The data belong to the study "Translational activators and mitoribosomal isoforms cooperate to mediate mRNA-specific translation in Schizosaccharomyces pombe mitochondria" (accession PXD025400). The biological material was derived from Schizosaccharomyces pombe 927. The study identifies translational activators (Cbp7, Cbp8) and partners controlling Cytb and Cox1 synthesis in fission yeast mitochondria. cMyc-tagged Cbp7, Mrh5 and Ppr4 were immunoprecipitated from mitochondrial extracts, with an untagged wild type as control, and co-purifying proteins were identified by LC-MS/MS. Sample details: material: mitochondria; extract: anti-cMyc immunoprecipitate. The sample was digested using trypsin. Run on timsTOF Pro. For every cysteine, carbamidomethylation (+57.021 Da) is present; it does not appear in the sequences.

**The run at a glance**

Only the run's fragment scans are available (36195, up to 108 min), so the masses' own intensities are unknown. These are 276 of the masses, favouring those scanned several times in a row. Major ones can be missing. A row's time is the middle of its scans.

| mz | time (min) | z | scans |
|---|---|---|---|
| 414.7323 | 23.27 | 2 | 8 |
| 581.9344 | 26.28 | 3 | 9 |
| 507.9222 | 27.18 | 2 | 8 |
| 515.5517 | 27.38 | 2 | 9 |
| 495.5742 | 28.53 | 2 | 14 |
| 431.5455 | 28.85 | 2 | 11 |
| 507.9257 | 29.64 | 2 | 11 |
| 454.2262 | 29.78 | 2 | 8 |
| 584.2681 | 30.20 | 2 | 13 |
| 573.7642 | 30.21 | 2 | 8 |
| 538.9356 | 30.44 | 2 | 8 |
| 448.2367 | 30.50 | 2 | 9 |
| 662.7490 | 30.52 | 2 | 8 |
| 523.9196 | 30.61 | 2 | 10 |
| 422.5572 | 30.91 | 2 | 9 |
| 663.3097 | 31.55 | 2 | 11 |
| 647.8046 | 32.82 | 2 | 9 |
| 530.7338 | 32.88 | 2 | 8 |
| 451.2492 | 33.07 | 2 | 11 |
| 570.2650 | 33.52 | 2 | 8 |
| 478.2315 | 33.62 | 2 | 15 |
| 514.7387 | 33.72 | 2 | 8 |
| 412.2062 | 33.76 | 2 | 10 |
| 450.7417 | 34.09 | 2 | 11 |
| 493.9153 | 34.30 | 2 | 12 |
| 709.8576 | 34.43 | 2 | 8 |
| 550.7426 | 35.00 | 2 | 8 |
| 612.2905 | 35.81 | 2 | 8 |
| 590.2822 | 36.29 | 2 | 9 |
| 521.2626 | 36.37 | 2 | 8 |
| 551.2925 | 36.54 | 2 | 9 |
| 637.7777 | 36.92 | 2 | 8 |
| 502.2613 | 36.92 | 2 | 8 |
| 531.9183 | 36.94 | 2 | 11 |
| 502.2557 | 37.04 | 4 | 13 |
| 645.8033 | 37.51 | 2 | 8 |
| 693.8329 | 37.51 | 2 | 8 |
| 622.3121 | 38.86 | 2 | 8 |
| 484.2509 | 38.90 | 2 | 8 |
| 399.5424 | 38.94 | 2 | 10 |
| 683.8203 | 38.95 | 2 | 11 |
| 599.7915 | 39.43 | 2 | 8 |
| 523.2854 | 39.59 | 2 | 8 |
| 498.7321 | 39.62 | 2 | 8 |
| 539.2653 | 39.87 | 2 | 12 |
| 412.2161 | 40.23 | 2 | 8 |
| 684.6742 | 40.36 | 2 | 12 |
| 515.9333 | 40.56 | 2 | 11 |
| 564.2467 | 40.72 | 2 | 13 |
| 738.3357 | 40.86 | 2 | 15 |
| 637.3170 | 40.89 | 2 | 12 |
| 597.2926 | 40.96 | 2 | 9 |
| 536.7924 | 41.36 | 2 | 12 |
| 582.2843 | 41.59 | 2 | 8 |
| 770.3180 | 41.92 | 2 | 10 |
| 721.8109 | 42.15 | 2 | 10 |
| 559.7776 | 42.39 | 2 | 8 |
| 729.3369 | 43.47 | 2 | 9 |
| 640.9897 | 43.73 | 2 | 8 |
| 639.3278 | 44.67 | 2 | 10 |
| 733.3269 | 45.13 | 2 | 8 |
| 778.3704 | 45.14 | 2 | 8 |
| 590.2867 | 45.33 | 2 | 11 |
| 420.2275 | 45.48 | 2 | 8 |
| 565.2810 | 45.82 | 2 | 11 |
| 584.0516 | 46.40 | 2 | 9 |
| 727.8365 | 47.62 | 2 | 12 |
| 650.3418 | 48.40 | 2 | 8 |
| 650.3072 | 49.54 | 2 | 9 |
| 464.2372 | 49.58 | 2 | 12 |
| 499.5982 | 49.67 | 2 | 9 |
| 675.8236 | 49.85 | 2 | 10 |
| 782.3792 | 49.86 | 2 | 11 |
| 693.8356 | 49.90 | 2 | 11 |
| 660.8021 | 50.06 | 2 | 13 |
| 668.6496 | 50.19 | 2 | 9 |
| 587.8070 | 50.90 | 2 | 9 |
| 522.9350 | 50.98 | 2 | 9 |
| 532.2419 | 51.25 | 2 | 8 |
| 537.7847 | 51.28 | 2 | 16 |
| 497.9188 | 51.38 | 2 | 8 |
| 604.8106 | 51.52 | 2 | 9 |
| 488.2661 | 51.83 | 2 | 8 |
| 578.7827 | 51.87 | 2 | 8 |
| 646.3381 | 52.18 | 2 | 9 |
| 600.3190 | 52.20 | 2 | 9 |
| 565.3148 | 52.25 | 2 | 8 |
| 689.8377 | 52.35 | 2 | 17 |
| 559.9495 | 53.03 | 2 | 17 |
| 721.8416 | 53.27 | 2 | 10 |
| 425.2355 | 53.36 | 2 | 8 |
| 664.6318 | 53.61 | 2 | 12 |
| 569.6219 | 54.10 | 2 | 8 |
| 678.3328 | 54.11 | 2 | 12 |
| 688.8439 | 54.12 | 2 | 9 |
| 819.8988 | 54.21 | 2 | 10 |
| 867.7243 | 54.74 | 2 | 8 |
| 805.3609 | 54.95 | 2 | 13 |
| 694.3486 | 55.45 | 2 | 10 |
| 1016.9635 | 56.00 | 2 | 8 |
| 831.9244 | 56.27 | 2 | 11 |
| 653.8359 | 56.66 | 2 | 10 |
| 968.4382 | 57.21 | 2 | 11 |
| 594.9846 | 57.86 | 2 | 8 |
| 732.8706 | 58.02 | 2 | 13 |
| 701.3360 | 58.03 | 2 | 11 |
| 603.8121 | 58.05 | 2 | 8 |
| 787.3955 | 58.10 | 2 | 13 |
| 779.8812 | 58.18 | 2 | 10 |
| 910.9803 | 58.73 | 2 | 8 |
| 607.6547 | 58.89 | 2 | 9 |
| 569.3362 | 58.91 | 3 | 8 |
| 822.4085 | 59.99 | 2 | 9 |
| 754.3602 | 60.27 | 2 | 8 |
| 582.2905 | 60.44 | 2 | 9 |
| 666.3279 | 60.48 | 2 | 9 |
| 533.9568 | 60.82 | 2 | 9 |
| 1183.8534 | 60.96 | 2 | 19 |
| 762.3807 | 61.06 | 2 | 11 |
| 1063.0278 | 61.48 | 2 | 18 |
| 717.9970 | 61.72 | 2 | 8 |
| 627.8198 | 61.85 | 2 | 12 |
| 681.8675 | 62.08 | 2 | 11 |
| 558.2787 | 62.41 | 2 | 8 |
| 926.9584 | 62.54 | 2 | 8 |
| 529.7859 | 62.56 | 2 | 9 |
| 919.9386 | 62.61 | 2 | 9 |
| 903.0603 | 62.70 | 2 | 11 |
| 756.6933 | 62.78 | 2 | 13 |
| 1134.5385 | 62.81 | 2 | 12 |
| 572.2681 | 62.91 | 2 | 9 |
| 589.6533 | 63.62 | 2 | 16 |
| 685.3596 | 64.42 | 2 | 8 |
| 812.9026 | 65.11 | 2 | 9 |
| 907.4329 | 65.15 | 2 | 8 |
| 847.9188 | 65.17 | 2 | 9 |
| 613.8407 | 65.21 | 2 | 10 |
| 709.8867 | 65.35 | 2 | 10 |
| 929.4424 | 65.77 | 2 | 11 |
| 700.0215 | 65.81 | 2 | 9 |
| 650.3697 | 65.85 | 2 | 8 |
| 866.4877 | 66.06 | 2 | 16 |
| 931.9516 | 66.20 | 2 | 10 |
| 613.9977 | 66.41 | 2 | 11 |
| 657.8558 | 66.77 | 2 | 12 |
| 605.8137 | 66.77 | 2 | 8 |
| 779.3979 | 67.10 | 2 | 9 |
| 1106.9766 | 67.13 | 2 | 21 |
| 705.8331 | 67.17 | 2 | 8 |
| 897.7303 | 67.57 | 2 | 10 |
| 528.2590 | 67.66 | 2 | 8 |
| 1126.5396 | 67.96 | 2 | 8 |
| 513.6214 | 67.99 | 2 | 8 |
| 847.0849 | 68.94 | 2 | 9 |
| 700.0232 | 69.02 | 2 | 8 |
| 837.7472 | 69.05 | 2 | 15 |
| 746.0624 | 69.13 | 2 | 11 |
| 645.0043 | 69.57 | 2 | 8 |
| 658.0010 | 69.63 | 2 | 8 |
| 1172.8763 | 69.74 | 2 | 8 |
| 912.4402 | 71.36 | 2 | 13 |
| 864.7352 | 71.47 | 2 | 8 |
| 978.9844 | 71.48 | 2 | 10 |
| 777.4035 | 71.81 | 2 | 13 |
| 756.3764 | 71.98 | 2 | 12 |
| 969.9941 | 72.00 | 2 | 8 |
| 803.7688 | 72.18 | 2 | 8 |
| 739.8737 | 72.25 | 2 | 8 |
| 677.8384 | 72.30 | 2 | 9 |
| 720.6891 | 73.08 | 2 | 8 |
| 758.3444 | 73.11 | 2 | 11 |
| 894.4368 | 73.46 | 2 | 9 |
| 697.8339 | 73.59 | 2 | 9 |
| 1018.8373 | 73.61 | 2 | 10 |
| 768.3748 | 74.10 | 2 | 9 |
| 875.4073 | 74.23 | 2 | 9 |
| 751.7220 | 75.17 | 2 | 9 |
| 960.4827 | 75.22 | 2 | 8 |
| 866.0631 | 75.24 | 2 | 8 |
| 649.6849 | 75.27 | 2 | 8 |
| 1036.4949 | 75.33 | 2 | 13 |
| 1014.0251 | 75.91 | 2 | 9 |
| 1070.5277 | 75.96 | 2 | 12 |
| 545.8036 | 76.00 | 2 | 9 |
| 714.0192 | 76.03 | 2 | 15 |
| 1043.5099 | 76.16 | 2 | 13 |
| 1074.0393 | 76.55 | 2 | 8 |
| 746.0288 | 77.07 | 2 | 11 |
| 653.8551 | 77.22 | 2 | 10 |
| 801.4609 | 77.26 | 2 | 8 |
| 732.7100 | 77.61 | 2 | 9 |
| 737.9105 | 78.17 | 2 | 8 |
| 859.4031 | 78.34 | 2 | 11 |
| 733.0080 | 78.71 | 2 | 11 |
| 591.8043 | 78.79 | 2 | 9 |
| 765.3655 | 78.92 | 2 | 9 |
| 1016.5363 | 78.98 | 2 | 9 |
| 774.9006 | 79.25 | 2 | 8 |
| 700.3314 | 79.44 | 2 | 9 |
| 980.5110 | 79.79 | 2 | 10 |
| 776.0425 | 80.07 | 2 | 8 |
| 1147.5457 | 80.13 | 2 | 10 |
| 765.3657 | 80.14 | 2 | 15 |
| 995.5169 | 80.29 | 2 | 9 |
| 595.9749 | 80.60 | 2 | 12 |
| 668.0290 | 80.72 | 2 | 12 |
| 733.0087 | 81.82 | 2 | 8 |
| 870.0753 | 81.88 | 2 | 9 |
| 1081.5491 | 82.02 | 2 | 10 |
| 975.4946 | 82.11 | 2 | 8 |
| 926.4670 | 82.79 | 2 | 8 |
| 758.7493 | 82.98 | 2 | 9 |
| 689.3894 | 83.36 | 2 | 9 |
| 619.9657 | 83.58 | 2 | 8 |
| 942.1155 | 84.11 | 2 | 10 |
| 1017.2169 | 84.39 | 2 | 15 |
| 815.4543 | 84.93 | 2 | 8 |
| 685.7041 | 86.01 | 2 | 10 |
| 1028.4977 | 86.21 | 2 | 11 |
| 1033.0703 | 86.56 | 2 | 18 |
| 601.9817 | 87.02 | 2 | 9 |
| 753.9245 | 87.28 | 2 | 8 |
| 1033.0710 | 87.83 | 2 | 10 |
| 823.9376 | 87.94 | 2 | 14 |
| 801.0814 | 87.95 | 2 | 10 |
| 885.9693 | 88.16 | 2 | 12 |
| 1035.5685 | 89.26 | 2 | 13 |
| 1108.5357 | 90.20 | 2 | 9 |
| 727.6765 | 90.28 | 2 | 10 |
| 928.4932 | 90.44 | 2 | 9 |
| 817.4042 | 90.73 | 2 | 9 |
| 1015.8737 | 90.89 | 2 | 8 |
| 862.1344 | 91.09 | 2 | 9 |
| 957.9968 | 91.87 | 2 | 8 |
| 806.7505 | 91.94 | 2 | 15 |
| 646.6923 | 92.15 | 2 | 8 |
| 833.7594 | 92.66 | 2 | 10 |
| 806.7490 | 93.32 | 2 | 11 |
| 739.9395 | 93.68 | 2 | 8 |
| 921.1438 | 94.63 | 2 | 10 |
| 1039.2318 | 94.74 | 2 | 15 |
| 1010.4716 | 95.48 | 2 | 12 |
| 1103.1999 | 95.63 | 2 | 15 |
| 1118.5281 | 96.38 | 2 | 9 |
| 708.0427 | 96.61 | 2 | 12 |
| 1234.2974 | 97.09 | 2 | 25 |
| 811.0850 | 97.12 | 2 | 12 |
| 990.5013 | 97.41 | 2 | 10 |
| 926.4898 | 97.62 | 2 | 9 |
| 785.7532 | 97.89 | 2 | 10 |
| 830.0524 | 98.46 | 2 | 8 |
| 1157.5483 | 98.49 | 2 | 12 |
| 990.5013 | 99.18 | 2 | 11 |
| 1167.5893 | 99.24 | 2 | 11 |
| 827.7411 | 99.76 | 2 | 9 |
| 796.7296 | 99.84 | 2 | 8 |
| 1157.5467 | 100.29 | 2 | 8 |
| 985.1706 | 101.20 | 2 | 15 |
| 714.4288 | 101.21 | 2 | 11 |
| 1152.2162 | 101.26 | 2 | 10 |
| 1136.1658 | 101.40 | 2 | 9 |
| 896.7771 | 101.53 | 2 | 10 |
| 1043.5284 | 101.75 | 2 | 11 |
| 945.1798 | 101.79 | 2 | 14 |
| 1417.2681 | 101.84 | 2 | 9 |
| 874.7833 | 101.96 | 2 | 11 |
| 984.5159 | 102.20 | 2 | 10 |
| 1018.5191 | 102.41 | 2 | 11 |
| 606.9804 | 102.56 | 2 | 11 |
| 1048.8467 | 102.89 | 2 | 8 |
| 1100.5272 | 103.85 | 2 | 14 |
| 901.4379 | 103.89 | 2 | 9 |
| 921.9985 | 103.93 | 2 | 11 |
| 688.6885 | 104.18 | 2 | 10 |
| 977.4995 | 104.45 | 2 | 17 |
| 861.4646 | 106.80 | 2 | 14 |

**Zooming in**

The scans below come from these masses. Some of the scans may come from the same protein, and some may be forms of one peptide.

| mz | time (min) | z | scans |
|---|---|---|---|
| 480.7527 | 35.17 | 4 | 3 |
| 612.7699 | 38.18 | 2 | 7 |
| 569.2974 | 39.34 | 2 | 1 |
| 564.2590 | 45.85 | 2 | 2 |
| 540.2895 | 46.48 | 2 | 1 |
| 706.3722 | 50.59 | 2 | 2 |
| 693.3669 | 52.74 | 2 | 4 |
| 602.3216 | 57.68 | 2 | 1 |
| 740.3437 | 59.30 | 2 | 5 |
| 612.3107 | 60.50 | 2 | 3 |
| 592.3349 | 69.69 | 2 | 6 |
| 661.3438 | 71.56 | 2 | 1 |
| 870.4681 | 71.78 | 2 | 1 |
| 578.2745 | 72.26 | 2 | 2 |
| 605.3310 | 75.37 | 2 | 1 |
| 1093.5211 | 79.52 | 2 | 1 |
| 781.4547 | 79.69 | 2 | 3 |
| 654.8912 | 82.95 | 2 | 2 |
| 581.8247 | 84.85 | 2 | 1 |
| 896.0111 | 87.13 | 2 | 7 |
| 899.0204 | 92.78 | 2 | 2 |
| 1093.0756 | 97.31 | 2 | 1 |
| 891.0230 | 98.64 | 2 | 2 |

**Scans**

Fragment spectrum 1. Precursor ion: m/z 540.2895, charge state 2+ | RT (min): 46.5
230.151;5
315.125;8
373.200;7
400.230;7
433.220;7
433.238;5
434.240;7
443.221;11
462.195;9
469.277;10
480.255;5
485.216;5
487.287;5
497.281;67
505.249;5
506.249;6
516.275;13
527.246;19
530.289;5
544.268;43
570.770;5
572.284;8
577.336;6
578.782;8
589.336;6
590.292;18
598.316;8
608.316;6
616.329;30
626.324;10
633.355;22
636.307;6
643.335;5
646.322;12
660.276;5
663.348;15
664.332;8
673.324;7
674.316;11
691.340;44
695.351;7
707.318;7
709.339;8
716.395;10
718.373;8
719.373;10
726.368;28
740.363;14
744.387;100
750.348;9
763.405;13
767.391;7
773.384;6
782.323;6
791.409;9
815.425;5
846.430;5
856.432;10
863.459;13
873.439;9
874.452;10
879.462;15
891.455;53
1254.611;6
Possible identities:
1. SITKGEQFVA (confidence 0.99)
Peak identities:
| m/z | ion |
|---|---|
| 443.221 | internal KGEQ |
| 462.195 | internal GEQF |
| 469.277 | b5-H2O |
| 487.287 | b5 |
| 598.316 | b6-H2O |
| 616.329 | b6 |
| 716.395 | a7 |
| 744.387 | b7 |
| 863.459 | a8 |
| 873.439 | b8-H2O |
| 879.462 | y8 |
| 891.455 | b8 |

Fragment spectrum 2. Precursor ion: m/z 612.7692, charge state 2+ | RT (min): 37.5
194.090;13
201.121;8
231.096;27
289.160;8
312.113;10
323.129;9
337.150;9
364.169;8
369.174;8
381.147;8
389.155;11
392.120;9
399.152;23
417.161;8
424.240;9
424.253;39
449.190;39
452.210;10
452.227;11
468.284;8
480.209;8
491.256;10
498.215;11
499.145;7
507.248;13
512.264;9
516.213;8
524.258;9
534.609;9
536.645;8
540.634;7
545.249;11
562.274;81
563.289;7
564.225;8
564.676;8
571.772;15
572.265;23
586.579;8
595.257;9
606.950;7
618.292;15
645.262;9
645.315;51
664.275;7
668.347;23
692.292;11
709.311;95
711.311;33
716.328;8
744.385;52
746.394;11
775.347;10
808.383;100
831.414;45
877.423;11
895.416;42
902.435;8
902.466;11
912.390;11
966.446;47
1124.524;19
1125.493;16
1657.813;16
Possible identities:
1. EEASVM[Oxidation]LCNR (confidence 0.99)
Peak identities:
| m/z | ion |
|---|---|
| 231.096 | a2 |
| 289.160 | y2 |
| 312.113 | b3-H2O |
| 399.152 | b4-H2O |
| 417.161 | b4 |
| 449.190 | y3 |
| 498.215 | b5-H2O |
| 545.249 | y4-NH3 |
| 562.274 | y4 |
| 645.262 | b6-H2O |
| 645.315 | y5-CH4SO |
| 692.292 | y5-NH3 |
| 709.311 | y5 |
| 808.383 | y6 |
| 831.414 | y7-CH4SO |
| 895.416 | y7 |
| 966.446 | y8 |

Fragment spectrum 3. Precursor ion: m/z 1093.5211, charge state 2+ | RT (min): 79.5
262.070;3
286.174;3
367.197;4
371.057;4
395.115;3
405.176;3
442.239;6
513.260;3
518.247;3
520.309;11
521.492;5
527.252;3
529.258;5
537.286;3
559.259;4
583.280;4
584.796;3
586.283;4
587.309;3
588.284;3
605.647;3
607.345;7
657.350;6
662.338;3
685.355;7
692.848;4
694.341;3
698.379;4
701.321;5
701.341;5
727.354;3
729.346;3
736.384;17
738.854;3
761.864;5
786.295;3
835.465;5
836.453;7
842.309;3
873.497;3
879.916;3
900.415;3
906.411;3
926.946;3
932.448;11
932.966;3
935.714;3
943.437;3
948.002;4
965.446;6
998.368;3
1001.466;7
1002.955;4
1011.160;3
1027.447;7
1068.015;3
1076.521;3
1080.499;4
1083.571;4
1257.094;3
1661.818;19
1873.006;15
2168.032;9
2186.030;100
Possible identities:
1. ALAGESGVEECTFVESPLYK (confidence 0.99)
Peak identities:
| m/z | ion |
|---|---|
| 520.309 | y4 |
| 529.258 | b6 |
| 586.283 | b7 |
| 607.345 | y5 |
| 685.355 | b8 |
| 736.384 | y6 |
| 835.465 | y7 |
| 943.437 | b10 |
| 1001.466 | y18^2 |
| 1083.571 | y9 |
| 2186.030 | precursor |

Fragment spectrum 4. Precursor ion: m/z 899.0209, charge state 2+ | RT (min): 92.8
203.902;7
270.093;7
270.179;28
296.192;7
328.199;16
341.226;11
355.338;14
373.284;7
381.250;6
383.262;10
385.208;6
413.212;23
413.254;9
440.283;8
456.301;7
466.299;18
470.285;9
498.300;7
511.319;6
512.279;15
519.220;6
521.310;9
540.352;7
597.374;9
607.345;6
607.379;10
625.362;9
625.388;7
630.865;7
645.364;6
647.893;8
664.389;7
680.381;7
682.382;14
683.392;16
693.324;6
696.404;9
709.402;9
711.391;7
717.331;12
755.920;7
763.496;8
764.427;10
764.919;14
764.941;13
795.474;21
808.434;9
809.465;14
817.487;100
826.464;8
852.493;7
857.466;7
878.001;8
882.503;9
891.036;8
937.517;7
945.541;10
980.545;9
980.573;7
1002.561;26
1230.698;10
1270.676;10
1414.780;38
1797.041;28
Possible identities:
1. VAVLGAGGGIGQPLSM[Oxidation]LLK (confidence 0.99)
Peak identities:
| m/z | ion |
|---|---|
| 270.179 | b3 |
| 373.284 | y3 |
| 383.262 | b4 |
| 440.283 | b5 |
| 511.319 | b6 |
| 607.345 | y5 |
| 625.362 | b8 |
| 682.382 | b9 |
| 755.920 | y16-NH3^2 |
| 764.427 | y16^2 |
| 795.474 | b10 |
| 817.487 | y7 |
| 852.493 | b11 |
| 945.541 | y8 |
| 980.545 | b12 |
| 1002.561 | y9 |
| 1414.780 | y15 |

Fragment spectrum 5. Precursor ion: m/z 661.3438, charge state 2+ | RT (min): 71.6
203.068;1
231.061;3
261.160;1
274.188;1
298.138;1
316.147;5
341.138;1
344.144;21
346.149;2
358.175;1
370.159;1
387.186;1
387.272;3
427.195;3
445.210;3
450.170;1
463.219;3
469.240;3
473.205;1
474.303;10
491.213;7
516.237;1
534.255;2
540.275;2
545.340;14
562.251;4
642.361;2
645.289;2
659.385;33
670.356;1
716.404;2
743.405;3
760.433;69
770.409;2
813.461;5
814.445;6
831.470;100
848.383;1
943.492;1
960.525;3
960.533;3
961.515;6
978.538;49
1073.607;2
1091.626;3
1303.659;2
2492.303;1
Possible identities:
1. DDLFATNASIVR (confidence 0.99)
Peak identities:
| m/z | ion |
|---|---|
| 203.068 | a2 |
| 231.061 | b2 |
| 261.160 | internal LF |
| 274.188 | y2 |
| 316.147 | a3 |
| 344.144 | b3 |
| 358.175 | internal ATNA |
| 387.272 | y3 |
| 463.219 | a4 |
| 473.205 | b4-H2O |
| 474.303 | y4 |
| 491.213 | b4 |
| 534.255 | a5 |
| 545.340 | y5 |
| 562.251 | b5 |
| 642.361 | y6-NH3 |
| 645.289 | b6-H2O |
| 659.385 | y6 |
| 743.405 | y7-NH3 |
| 760.433 | y7 |
| 813.461 | y8-H2O |
| 814.445 | y8-NH3 |
| 831.470 | y8 |
| 848.383 | b8 |
| 960.525 | y9-H2O |
| 961.515 | y9-NH3 |
| 978.538 | y9 |
| 1073.607 | y10-H2O |
| 1091.626 | y10 |

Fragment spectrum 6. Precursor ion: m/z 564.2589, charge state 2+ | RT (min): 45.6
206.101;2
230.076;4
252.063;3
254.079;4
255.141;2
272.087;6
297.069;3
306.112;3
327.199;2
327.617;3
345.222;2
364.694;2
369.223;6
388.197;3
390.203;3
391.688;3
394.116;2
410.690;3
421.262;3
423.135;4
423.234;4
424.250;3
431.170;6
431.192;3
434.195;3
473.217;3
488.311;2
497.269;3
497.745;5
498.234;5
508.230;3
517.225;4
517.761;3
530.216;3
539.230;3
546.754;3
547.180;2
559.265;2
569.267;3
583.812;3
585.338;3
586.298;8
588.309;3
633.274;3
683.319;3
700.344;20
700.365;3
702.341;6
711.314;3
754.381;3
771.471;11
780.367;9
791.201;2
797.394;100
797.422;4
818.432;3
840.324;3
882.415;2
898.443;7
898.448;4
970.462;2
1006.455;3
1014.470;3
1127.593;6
Possible identities:
1. NDTPNYTFR (confidence 0.99)
Peak identities:
| m/z | ion |
|---|---|
| 230.076 | b2 |
| 423.234 | y3 |
| 498.234 | y8-H2O^2 |
| 569.267 | y4-NH3 |
| 586.298 | y4 |
| 683.319 | y5-NH3 |
| 700.344 | y5 |
| 780.367 | y6-NH3 |
| 797.394 | y6 |
| 898.443 | y7 |

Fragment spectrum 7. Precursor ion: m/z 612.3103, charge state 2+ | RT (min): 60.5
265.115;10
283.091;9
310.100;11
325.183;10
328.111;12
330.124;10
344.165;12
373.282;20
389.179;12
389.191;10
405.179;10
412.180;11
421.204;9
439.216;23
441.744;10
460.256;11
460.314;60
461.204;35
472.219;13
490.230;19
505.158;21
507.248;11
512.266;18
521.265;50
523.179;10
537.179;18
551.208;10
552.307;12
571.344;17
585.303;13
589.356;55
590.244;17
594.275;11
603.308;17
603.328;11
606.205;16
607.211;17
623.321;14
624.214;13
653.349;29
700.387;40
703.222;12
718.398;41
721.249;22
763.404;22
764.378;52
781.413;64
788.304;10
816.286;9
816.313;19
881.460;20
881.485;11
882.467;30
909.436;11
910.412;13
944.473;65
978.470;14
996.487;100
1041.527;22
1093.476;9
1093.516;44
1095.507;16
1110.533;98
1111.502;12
Possible identities:
1. INDYEESLLK (confidence 0.99)
Peak identities:
| m/z | ion |
|---|---|
| 373.282 | y3 |
| 460.314 | y4 |
| 490.230 | y8-NH3^2 |
| 571.344 | y5-H2O |
| 589.356 | y5 |
| 603.308 | precursor-H2O^2 |
| 700.387 | y6-H2O |
| 718.398 | y6 |
| 881.460 | y7 |
| 978.470 | y8-H2O |
| 996.487 | y8 |
| 1093.516 | y9-NH3 |
| 1110.533 | y9 |

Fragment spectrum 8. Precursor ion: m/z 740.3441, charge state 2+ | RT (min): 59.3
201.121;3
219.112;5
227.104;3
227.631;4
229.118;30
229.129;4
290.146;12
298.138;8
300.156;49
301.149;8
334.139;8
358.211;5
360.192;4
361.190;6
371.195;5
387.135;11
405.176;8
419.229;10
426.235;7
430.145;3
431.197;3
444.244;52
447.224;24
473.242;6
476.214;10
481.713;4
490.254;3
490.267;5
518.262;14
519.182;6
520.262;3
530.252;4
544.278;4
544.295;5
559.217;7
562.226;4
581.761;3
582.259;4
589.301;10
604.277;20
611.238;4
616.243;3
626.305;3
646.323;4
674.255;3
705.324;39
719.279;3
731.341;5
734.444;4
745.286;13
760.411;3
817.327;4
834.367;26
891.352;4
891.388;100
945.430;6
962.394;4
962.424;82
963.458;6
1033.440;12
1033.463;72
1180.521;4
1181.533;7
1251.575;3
Possible identities:
1. DLAFAAGETCPEAK (confidence 0.99)
Peak identities:
| m/z | ion |
|---|---|
| 201.121 | a2 |
| 219.112 | internal AF |
| 227.104 | internal PE |
| 229.118 | b2 |
| 298.138 | internal PEA |
| 300.156 | b3 |
| 361.190 | internal AFAA |
| 387.135 | internal CPE |
| 419.229 | a4 |
| 426.235 | y4-H2O |
| 444.244 | y4 |
| 447.224 | b4 |
| 481.713 | y9^2 |
| 490.267 | a5 |
| 518.262 | b5 |
| 581.761 | y11-H2O^2 |
| 582.259 | y11-NH3^2 |
| 589.301 | b6 |
| 604.277 | y5 |
| 646.323 | b7 |
| 705.324 | y6 |
| 731.341 | precursor-H2O^2 |
| 834.367 | y7 |
| 891.388 | y8 |
| 962.424 | y9 |
| 1033.463 | y10 |
| 1180.521 | y11 |
| 1251.575 | y12 |

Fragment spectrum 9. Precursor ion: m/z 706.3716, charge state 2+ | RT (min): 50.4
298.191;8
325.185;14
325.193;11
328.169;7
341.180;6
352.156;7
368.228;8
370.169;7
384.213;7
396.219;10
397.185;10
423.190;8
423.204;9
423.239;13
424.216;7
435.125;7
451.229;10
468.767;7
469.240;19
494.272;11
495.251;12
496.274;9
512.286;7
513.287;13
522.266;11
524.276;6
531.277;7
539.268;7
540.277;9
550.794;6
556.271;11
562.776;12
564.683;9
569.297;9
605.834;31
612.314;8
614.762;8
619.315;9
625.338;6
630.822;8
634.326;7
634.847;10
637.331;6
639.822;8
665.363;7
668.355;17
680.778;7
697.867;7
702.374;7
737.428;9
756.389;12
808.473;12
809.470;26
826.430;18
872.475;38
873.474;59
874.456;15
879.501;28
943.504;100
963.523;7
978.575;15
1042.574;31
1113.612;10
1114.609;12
Possible identities:
1. GSGPAVAPRPVM[Oxidation]SAV (confidence 0.99)
Peak identities:
| m/z | ion |
|---|---|
| 325.185 | internal GPAV |
| 352.156 | b5-H2O |
| 370.169 | b5 |
| 423.190 | y4 |
| 451.229 | b6-H2O |
| 469.240 | b6 |
| 512.286 | a7 |
| 522.266 | y5 |
| 540.277 | b7 |
| 605.834 | y12^2 |
| 612.314 | b13^2 |
| 619.315 | y6 |
| 625.338 | y13-H2O^2 |
| 637.331 | b8 |
| 697.867 | precursor-NH3^2 |
| 808.473 | y8-CH4SO |
| 872.475 | y8 |
| 879.501 | y9-CH4SO |
| 943.504 | y9 |
| 978.575 | y10-CH4SO |
| 1042.574 | y10 |
| 1113.612 | y11 |
| 1114.609 | y11 isotope |

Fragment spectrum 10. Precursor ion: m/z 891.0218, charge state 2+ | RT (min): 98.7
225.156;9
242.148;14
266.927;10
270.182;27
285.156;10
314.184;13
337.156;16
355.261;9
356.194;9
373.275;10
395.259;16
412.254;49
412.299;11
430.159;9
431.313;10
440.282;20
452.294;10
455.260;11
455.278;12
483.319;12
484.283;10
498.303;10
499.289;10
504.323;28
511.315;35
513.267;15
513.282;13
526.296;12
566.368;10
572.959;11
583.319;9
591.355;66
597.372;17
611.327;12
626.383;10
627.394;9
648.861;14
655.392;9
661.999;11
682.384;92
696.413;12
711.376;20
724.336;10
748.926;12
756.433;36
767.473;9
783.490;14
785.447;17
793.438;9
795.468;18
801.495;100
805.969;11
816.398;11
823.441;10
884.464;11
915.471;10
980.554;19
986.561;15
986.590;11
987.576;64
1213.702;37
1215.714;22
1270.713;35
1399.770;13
Against scan 4, this peptide measures about 16.00 Da lighter. Shared peaks include scan 4's b3, b5, b6, b9, b10, b12 and y3. Shifted by that mass, divided by the ion's charge: scan 4's y5 to 591.355, y7 to 801.495, y9 to 986.561, y16^2 to 756.433.
Possible identities:
1. VAVLGAGGGIGQPLSMLLK (confidence 0.99)
Peak identities:
| m/z | ion |
|---|---|
| 242.148 | internal LGA |
| 270.182 | b3 |
| 285.156 | internal GGGI |
| 356.194 | internal GIGQ |
| 373.275 | y3 |
| 440.282 | b5 |
| 504.323 | y4 |
| 511.315 | b6 |
| 591.355 | y5 |
| 682.384 | b9 |
| 756.433 | y16^2 |
| 767.473 | a10 |
| 783.490 | y7-H2O |
| 795.468 | b10 |
| 801.495 | y7 |
| 805.969 | y17^2 |
| 980.554 | b12 |
| 986.561 | y9 |
| 1213.702 | y12 |
| 1270.713 | y13 |

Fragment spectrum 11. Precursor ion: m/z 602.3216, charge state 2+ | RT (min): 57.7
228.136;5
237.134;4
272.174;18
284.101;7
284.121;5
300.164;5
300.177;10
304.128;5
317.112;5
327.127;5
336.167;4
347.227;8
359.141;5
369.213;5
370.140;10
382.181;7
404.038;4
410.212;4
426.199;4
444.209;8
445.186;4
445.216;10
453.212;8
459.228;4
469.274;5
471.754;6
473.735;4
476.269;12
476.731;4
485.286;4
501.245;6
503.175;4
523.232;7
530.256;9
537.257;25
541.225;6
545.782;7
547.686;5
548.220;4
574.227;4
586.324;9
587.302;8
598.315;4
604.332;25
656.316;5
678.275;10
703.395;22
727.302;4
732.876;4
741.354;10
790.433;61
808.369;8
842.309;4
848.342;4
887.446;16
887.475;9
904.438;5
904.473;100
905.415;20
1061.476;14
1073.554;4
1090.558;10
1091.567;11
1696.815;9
Possible identities:
1. IWNSVQESLK (confidence 0.99)
Peak identities:
| m/z | ion |
|---|---|
| 228.136 | internal VQ |
| 272.174 | a2 |
| 347.227 | y3 |
| 444.209 | internal SVQE |
| 476.269 | y4 |
| 501.245 | b4 |
| 537.257 | y9-NH3^2 |
| 545.782 | y9^2 |
| 586.324 | y5-H2O |
| 587.302 | y5-NH3 |
| 604.332 | y5 |
| 703.395 | y6 |
| 790.433 | y7 |
| 887.446 | y8-NH3 |
| 904.473 | y8 |
| 1090.558 | y9 |
| 1091.567 | y9 isotope |

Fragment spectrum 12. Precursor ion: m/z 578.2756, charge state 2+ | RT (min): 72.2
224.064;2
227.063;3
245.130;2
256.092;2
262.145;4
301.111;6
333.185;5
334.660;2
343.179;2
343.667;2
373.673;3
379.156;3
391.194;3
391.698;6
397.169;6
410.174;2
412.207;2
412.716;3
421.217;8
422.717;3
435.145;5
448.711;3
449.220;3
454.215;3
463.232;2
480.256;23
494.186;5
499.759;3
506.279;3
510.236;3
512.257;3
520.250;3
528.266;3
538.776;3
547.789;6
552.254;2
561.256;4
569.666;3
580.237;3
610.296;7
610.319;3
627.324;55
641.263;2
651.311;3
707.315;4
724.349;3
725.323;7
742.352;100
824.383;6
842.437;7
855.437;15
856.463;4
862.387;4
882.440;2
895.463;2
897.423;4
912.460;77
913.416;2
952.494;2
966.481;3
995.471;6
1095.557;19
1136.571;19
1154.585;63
Possible identities:
1. DQGIDFFASR (confidence 0.99)
Peak identities:
| m/z | ion |
|---|---|
| 227.063 | b2-NH3 |
| 301.111 | b3 |
| 333.185 | y3 |
| 397.169 | b4-NH3 |
| 463.232 | y4-NH3 |
| 480.256 | y4 |
| 610.296 | y5-NH3 |
| 627.324 | y5 |
| 724.349 | y6-H2O |
| 725.323 | y6-NH3 |
| 742.352 | y6 |
| 855.437 | y7 |
| 912.460 | y8 |

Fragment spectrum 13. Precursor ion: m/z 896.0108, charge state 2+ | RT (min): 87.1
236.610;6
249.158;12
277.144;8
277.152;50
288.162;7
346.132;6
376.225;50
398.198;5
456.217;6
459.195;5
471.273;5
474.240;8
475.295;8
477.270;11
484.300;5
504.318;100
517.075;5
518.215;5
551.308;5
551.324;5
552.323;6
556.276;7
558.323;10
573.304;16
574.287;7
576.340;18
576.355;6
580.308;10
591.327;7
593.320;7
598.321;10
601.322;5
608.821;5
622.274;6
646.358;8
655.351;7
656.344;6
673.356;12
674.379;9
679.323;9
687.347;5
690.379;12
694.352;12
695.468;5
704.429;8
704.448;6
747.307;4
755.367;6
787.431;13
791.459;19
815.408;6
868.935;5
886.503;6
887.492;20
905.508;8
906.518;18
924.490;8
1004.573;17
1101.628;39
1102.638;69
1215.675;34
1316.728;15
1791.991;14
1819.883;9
Possible identities:
1. YLVVTNPVNSTVPIFK (confidence 0.99)
Peak identities:
| m/z | ion |
|---|---|
| 249.158 | a2 |
| 277.152 | b2 |
| 376.225 | b3 |
| 475.295 | b4 |
| 504.318 | y4 |
| 551.324 | y10^2 |
| 558.323 | b5-H2O |
| 576.340 | b5 |
| 598.321 | internal PVNSTV |
| 673.356 | b6-NH3 |
| 690.379 | b6 |
| 704.429 | y6 |
| 787.431 | b7 |
| 791.459 | y7 |
| 886.503 | b8 |
| 887.492 | precursor-NH3^2 |
| 905.508 | y8 |
| 1004.573 | y9 |
| 1101.628 | y10 |
| 1215.675 | y11 |
| 1316.728 | y12 |

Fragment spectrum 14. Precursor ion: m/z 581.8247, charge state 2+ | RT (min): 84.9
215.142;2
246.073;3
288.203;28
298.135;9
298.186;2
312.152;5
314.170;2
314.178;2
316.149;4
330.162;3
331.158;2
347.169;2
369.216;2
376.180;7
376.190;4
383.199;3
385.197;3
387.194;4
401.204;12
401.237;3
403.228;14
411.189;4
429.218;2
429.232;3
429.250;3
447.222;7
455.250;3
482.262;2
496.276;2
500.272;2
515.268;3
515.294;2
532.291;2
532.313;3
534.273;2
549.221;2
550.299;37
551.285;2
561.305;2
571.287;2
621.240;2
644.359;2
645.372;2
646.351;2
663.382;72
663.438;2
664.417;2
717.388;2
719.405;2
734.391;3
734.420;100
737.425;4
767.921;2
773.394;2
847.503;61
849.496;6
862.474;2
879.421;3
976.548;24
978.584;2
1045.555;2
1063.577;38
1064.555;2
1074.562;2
Possible identities:
1. VSELALFDIR (confidence 0.99)
Peak identities:
| m/z | ion |
|---|---|
| 288.203 | y2 |
| 298.135 | b3-H2O |
| 314.170 | internal ELA |
| 316.149 | b3 |
| 401.204 | internal SELA |
| 401.237 | a4 |
| 403.228 | y3 |
| 429.232 | b4 |
| 447.222 | internal ALFD |
| 482.262 | b5-H2O |
| 500.272 | b5 |
| 532.291 | y9^2 |
| 550.299 | y4 |
| 645.372 | y5-H2O |
| 646.351 | y5-NH3 |
| 663.382 | y5 |
| 717.388 | y6-NH3 |
| 734.420 | y6 |
| 847.503 | y7 |
| 976.548 | y8 |
| 1045.555 | y9-H2O |
| 1063.577 | y9 |

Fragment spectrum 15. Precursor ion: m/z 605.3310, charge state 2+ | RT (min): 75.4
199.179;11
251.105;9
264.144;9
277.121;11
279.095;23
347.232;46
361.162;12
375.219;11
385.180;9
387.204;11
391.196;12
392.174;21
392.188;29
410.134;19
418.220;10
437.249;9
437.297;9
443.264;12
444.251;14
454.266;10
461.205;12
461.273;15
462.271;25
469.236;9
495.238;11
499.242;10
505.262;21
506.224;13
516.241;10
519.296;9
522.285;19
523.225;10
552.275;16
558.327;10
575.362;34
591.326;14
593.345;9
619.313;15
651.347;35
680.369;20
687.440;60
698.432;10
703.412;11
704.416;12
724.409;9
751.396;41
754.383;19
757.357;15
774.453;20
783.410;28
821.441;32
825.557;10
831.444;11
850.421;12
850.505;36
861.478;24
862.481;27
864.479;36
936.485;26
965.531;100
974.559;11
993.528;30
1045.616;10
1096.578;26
Possible identities:
1. IMDYLINVTK (confidence 0.99)
Peak identities:
| m/z | ion |
|---|---|
| 347.232 | y3 |
| 443.264 | y4-H2O |
| 444.251 | y4-NH3 |
| 461.273 | y4 |
| 523.225 | b4 |
| 687.440 | y6 |
| 850.505 | y7 |
| 965.531 | y8 |
| 1096.578 | y9 |
Looks chimeric with: AFEIASAFVEK, 2+, precursor 606.32. Ions: b6 619.313, y7 751.396, y8 864.479, b9 936.485, y9 993.528

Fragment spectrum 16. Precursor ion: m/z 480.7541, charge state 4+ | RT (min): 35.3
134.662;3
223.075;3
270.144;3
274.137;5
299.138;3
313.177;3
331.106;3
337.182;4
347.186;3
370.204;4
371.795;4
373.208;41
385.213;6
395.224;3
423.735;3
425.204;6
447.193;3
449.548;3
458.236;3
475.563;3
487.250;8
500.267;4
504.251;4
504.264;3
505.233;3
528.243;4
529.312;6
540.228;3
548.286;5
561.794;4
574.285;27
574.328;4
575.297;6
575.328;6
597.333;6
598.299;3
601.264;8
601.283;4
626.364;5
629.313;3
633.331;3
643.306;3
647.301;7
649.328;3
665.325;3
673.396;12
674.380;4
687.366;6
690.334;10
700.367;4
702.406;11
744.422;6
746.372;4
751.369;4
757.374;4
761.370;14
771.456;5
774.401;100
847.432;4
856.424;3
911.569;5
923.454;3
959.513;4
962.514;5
Possible identities: unidentified
Some peaks fit a peptide that may have been co-isolated: SVSISNPEK, 2+, precursor 480.75. Ions: b3 274.137, y3 373.208, y4 487.250, y5 574.285, y6 687.366, y7 774.401

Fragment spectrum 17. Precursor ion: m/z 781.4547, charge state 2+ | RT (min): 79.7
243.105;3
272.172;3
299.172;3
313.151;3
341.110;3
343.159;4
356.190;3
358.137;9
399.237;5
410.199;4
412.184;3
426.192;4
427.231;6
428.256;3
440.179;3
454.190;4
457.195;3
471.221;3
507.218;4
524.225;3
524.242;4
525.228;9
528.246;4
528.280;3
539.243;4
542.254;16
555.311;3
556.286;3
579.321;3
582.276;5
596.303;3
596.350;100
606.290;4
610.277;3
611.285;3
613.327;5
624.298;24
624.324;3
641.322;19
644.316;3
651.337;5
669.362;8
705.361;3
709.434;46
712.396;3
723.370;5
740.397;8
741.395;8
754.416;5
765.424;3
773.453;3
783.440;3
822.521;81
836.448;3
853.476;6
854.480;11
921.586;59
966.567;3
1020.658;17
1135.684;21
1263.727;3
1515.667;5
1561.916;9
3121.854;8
Possible identities:
1. ALNGADVVIIPAGVPR (confidence 0.99)
Peak identities:
| m/z | ion |
|---|---|
| 272.172 | y2 |
| 299.172 | b3 |
| 343.159 | internal GADV |
| 356.190 | b4 |
| 358.137 | internal NGAD |
| 399.237 | a5 |
| 410.199 | b5-NH3 |
| 427.231 | b5 |
| 428.256 | y4 |
| 524.242 | b6-H2O |
| 525.228 | b6-NH3 |
| 542.254 | b6 |
| 579.321 | y6-NH3 |
| 596.350 | y6 |
| 613.327 | a7 |
| 624.298 | b7-NH3 |
| 641.322 | b7 |
| 709.434 | y7 |
| 712.396 | a8 |
| 723.370 | b8-NH3 |
| 740.397 | b8 |
| 822.521 | y8 |
| 836.448 | b9-NH3 |
| 853.476 | b9 |
| 921.586 | y9 |
| 966.567 | b10 |
| 1020.658 | y10 |
| 1135.684 | y11 |
| 1263.727 | y13 |

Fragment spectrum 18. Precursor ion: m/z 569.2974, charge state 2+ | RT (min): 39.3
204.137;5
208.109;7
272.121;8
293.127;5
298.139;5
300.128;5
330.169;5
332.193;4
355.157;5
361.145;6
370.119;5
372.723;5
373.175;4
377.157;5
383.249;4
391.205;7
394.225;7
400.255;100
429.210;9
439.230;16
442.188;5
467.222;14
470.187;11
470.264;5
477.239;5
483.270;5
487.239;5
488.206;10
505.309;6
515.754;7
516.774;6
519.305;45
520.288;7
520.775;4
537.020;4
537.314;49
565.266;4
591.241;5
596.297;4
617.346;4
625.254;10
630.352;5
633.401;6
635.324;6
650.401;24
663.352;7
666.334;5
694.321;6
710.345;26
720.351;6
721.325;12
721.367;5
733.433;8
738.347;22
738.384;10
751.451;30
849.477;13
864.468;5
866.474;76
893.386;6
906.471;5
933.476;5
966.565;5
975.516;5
Possible identities:
1. DGVDTIHPVGK (confidence 0.99)
Peak identities:
| m/z | ion |
|---|---|
| 204.137 | y2 |
| 272.121 | b3 |
| 330.169 | internal DTI |
| 373.175 | internal GVDT |
| 400.255 | y4 |
| 470.187 | b5-H2O |
| 483.270 | y9^2 |
| 487.239 | b10-H2O^2 |
| 488.206 | b5 |
| 520.288 | y5-NH3 |
| 537.314 | y5 |
| 650.401 | y6 |
| 710.345 | a7 |
| 733.433 | y7-H2O |
| 738.347 | b7 |
| 751.451 | y7 |
| 866.474 | y8 |

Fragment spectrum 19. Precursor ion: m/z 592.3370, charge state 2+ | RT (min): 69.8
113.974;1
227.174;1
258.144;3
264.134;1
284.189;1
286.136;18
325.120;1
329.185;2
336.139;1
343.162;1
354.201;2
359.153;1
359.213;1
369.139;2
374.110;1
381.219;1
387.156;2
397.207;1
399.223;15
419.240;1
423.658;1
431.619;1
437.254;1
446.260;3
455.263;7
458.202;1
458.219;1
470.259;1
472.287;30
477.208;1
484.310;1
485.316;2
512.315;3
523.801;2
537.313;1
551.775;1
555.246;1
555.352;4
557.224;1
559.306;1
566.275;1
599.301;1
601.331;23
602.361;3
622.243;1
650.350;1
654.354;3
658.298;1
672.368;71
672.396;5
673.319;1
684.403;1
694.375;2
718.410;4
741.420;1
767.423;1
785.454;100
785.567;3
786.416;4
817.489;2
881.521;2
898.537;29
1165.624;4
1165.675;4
Possible identities:
1. DGLILAEPVTR (confidence 0.99)
Peak identities:
| m/z | ion |
|---|---|
| 227.174 | internal LI |
| 258.144 | a3 |
| 286.136 | b3 |
| 381.219 | b4-H2O |
| 397.207 | internal AEPV |
| 399.223 | b4 |
| 455.263 | y4-NH3 |
| 472.287 | y4 |
| 484.310 | a5 |
| 512.315 | b5 |
| 601.331 | y5 |
| 654.354 | y6-H2O |
| 672.368 | y6 |
| 694.375 | b7-H2O |
| 785.454 | y7 |
| 881.521 | y8-NH3 |
| 898.537 | y8 |

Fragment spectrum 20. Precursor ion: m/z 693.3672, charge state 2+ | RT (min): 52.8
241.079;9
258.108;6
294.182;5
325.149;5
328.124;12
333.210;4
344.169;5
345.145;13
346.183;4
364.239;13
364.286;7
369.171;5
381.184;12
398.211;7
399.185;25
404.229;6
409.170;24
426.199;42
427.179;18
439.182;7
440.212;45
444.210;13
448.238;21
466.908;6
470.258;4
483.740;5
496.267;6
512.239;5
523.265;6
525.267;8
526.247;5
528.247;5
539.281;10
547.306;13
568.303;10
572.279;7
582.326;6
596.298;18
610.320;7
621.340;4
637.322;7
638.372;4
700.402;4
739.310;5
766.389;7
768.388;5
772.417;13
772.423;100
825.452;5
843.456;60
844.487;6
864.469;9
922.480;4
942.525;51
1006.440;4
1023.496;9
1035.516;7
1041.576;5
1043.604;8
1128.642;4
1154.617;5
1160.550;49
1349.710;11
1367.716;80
Possible identities:
1. QESVVAPQVDVSK (confidence 0.99)
Peak identities:
| m/z | ion |
|---|---|
| 241.079 | b2-NH3 |
| 258.108 | b2 |
| 333.210 | y3 |
| 345.145 | b3 |
| 426.199 | b4-H2O |
| 427.179 | b4-NH3 |
| 440.212 | internal PQVD |
| 444.210 | b4 |
| 448.238 | y4 |
| 525.267 | b5-H2O |
| 526.247 | b5-NH3 |
| 539.281 | internal PQVDV |
| 547.306 | y5 |
| 596.298 | b6-H2O |
| 772.417 | y7 |
| 825.452 | y8-H2O |
| 843.456 | y8 |
| 942.525 | y9 |
| 1035.516 | b10-H2O |
| 1041.576 | y10 |
| 1128.642 | y11 |

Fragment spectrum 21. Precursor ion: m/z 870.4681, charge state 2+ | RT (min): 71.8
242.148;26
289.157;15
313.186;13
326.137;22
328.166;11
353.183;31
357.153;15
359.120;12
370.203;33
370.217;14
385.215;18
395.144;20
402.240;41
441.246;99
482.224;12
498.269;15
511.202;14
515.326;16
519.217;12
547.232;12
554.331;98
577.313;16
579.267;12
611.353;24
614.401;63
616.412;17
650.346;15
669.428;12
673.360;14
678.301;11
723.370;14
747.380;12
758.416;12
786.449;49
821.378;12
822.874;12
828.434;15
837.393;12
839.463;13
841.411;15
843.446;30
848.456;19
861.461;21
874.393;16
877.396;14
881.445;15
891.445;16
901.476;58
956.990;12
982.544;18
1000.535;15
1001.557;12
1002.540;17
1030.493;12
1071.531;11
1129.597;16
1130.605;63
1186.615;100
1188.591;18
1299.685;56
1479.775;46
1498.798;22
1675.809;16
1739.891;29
Possible identities:
1. LQQAIGEVDGDVILNR (confidence 0.99)
Peak identities:
| m/z | ion |
|---|---|
| 242.148 | b2 |
| 289.157 | y2 |
| 313.186 | internal QAI |
| 353.183 | b3-NH3 |
| 370.203 | b3 |
| 385.215 | y3-NH3 |
| 402.240 | y3 |
| 441.246 | b4 |
| 515.326 | y4 |
| 554.331 | b5 |
| 611.353 | b6 |
| 614.401 | y5 |
| 650.346 | y12^2 |
| 723.370 | b7-NH3 |
| 786.449 | y7 |
| 839.463 | b8 |
| 861.461 | precursor-H2O^2 |
| 901.476 | y8 |
| 982.544 | y9-H2O |
| 1000.535 | y9 |
| 1129.597 | y10 |
| 1186.615 | y11 |
| 1299.685 | y12 |
| 1498.798 | y14 |

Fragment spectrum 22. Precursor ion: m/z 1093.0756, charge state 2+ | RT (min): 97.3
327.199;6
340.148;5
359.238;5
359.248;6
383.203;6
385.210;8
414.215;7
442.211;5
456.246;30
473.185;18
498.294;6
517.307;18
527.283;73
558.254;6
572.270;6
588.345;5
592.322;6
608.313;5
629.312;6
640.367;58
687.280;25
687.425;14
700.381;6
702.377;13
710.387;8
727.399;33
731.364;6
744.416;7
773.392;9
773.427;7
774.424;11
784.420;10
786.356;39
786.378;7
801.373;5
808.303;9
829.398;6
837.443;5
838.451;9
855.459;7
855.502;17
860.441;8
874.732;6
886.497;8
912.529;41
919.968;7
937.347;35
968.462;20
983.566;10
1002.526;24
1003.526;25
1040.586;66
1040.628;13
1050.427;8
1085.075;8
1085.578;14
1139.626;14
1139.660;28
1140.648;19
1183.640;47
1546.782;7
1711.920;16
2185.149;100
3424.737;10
Possible identities:
1. AAAEIALSQFPEALADANAALK (confidence 0.90)
Peak identities:
| m/z | ion |
|---|---|
| 385.210 | internal AAEI |
| 456.246 | b5 |
| 527.283 | b6 |
| 592.322 | y12^2 |
| 640.367 | b7 |
| 702.377 | y7 |
| 727.399 | b8 |
| 773.392 | y15^2 |
| 837.443 | b9-H2O |
| 855.459 | b9 |
| 886.497 | y9 |
| 1002.526 | b10 |
| 1003.526 | b10 isotope |
| 1183.640 | y12 |
| 1711.920 | y17-H2O |
| 2185.149 | precursor |

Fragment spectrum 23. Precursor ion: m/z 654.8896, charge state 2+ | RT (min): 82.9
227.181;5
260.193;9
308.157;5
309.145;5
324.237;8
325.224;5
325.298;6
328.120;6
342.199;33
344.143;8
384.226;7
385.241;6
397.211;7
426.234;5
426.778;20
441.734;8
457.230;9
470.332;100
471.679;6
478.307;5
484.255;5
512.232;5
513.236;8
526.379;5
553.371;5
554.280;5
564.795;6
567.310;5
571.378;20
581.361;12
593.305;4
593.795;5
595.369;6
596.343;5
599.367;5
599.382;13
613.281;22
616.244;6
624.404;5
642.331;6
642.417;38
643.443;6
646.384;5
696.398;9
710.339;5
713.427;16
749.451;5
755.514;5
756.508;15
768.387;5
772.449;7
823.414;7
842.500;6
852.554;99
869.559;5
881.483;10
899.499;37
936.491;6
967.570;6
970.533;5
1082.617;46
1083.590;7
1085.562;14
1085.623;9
Possible identities:
1. LLDDPIATPLIK (confidence 0.99)
Peak identities:
| m/z | ion |
|---|---|
| 260.193 | y2 |
| 342.199 | b3 |
| 344.143 | internal LDD |
| 426.778 | y8^2 |
| 457.230 | b4 |
| 470.332 | y4 |
| 553.371 | y5-H2O |
| 554.280 | b5 |
| 571.378 | y5 |
| 624.404 | y6-H2O |
| 642.417 | y6 |
| 646.384 | precursor-NH3^2 |
| 755.514 | y7 |
| 852.554 | y8 |
| 936.491 | b9 |
| 967.570 | y9 |
| 1082.617 | y10 |

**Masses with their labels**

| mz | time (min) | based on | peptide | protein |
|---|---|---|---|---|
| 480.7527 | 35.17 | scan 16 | unknown | - |
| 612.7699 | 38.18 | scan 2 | EEASVM[Oxidation]LCNR | sec67 |
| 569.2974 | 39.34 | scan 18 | DGVDTIHPVGK | MDH1 |
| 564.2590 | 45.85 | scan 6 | NDTPNYTFR | fhn1 |
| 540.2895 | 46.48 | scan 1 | SITKGEQFVA | MDH1 |
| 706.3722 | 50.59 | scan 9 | GSGPAVAPRPVM[Oxidation]SAV | fhn1 |
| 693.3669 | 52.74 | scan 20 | QESVVAPQVDVSK | sec67 |
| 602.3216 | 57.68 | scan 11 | IWNSVQESLK | snx41 |
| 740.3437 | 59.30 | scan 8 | DLAFAAGETCPEAK | MDH1 |
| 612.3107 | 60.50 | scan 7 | INDYEESLLK | MDH1 |
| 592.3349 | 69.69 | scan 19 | DGLILAEPVTR | sec67 |
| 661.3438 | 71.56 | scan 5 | DDLFATNASIVR | MDH1 |
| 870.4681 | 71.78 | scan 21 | LQQAIGEVDGDVILNR | snx41 |
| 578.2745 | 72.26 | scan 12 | DQGIDFFASR | MDH1 |
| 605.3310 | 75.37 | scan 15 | IMDYLINVTK | snx41 |
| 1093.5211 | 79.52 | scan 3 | ALAGESGVEECTFVESPLYK | MDH1 |
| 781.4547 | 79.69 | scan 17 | ALNGADVVIIPAGVPR | MDH1 |
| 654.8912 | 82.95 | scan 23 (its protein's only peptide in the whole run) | LLDDPIATPLIK | nrs1 (rests on one peptide) |
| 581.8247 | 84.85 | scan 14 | VSELALFDIR | MDH1 |
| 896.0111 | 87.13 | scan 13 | YLVVTNPVNSTVPIFK | MDH1 |
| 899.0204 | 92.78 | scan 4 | VAVLGAGGGIGQPLSM[Oxidation]LLK | MDH1 |
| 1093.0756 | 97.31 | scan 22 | AAAEIALSQFPEALADANAALK | sec67 |
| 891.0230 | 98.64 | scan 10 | VAVLGAGGGIGQPLSMLLK | MDH1 |

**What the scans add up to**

- Scans 1, 3, 4, 5, 7, 8, 10, 12, 13, 14, 17 and 18: 11 peptides of Malate dehydrogenase, mitochondrial (MDH1, Q9Y7R8). These scans cover residues 31-49, 54-63, 94-109, 116-157, 268-297, 303-323 and 332-341 of its 341 residues.
- Scans 2, 19, 20 and 22: 4 peptides of ER protein translocation subcomplex subunit sec67 (sec67, O14085). These scans cover residues 5-17, 106-137 and 168-178 of its 192 residues.
- Scans 6 and 9: 2 peptides of Non-classical export protein 2 homolog (fhn1, O74333). These scans cover residues 154-162 and 169-183 of its 183 residues.
- Scans 11, 15 and 21: 3 peptides of Sorting nexin-41 (snx41, O60107). These scans cover residues 132-141, 378-393 and 573-582 of its 586 residues.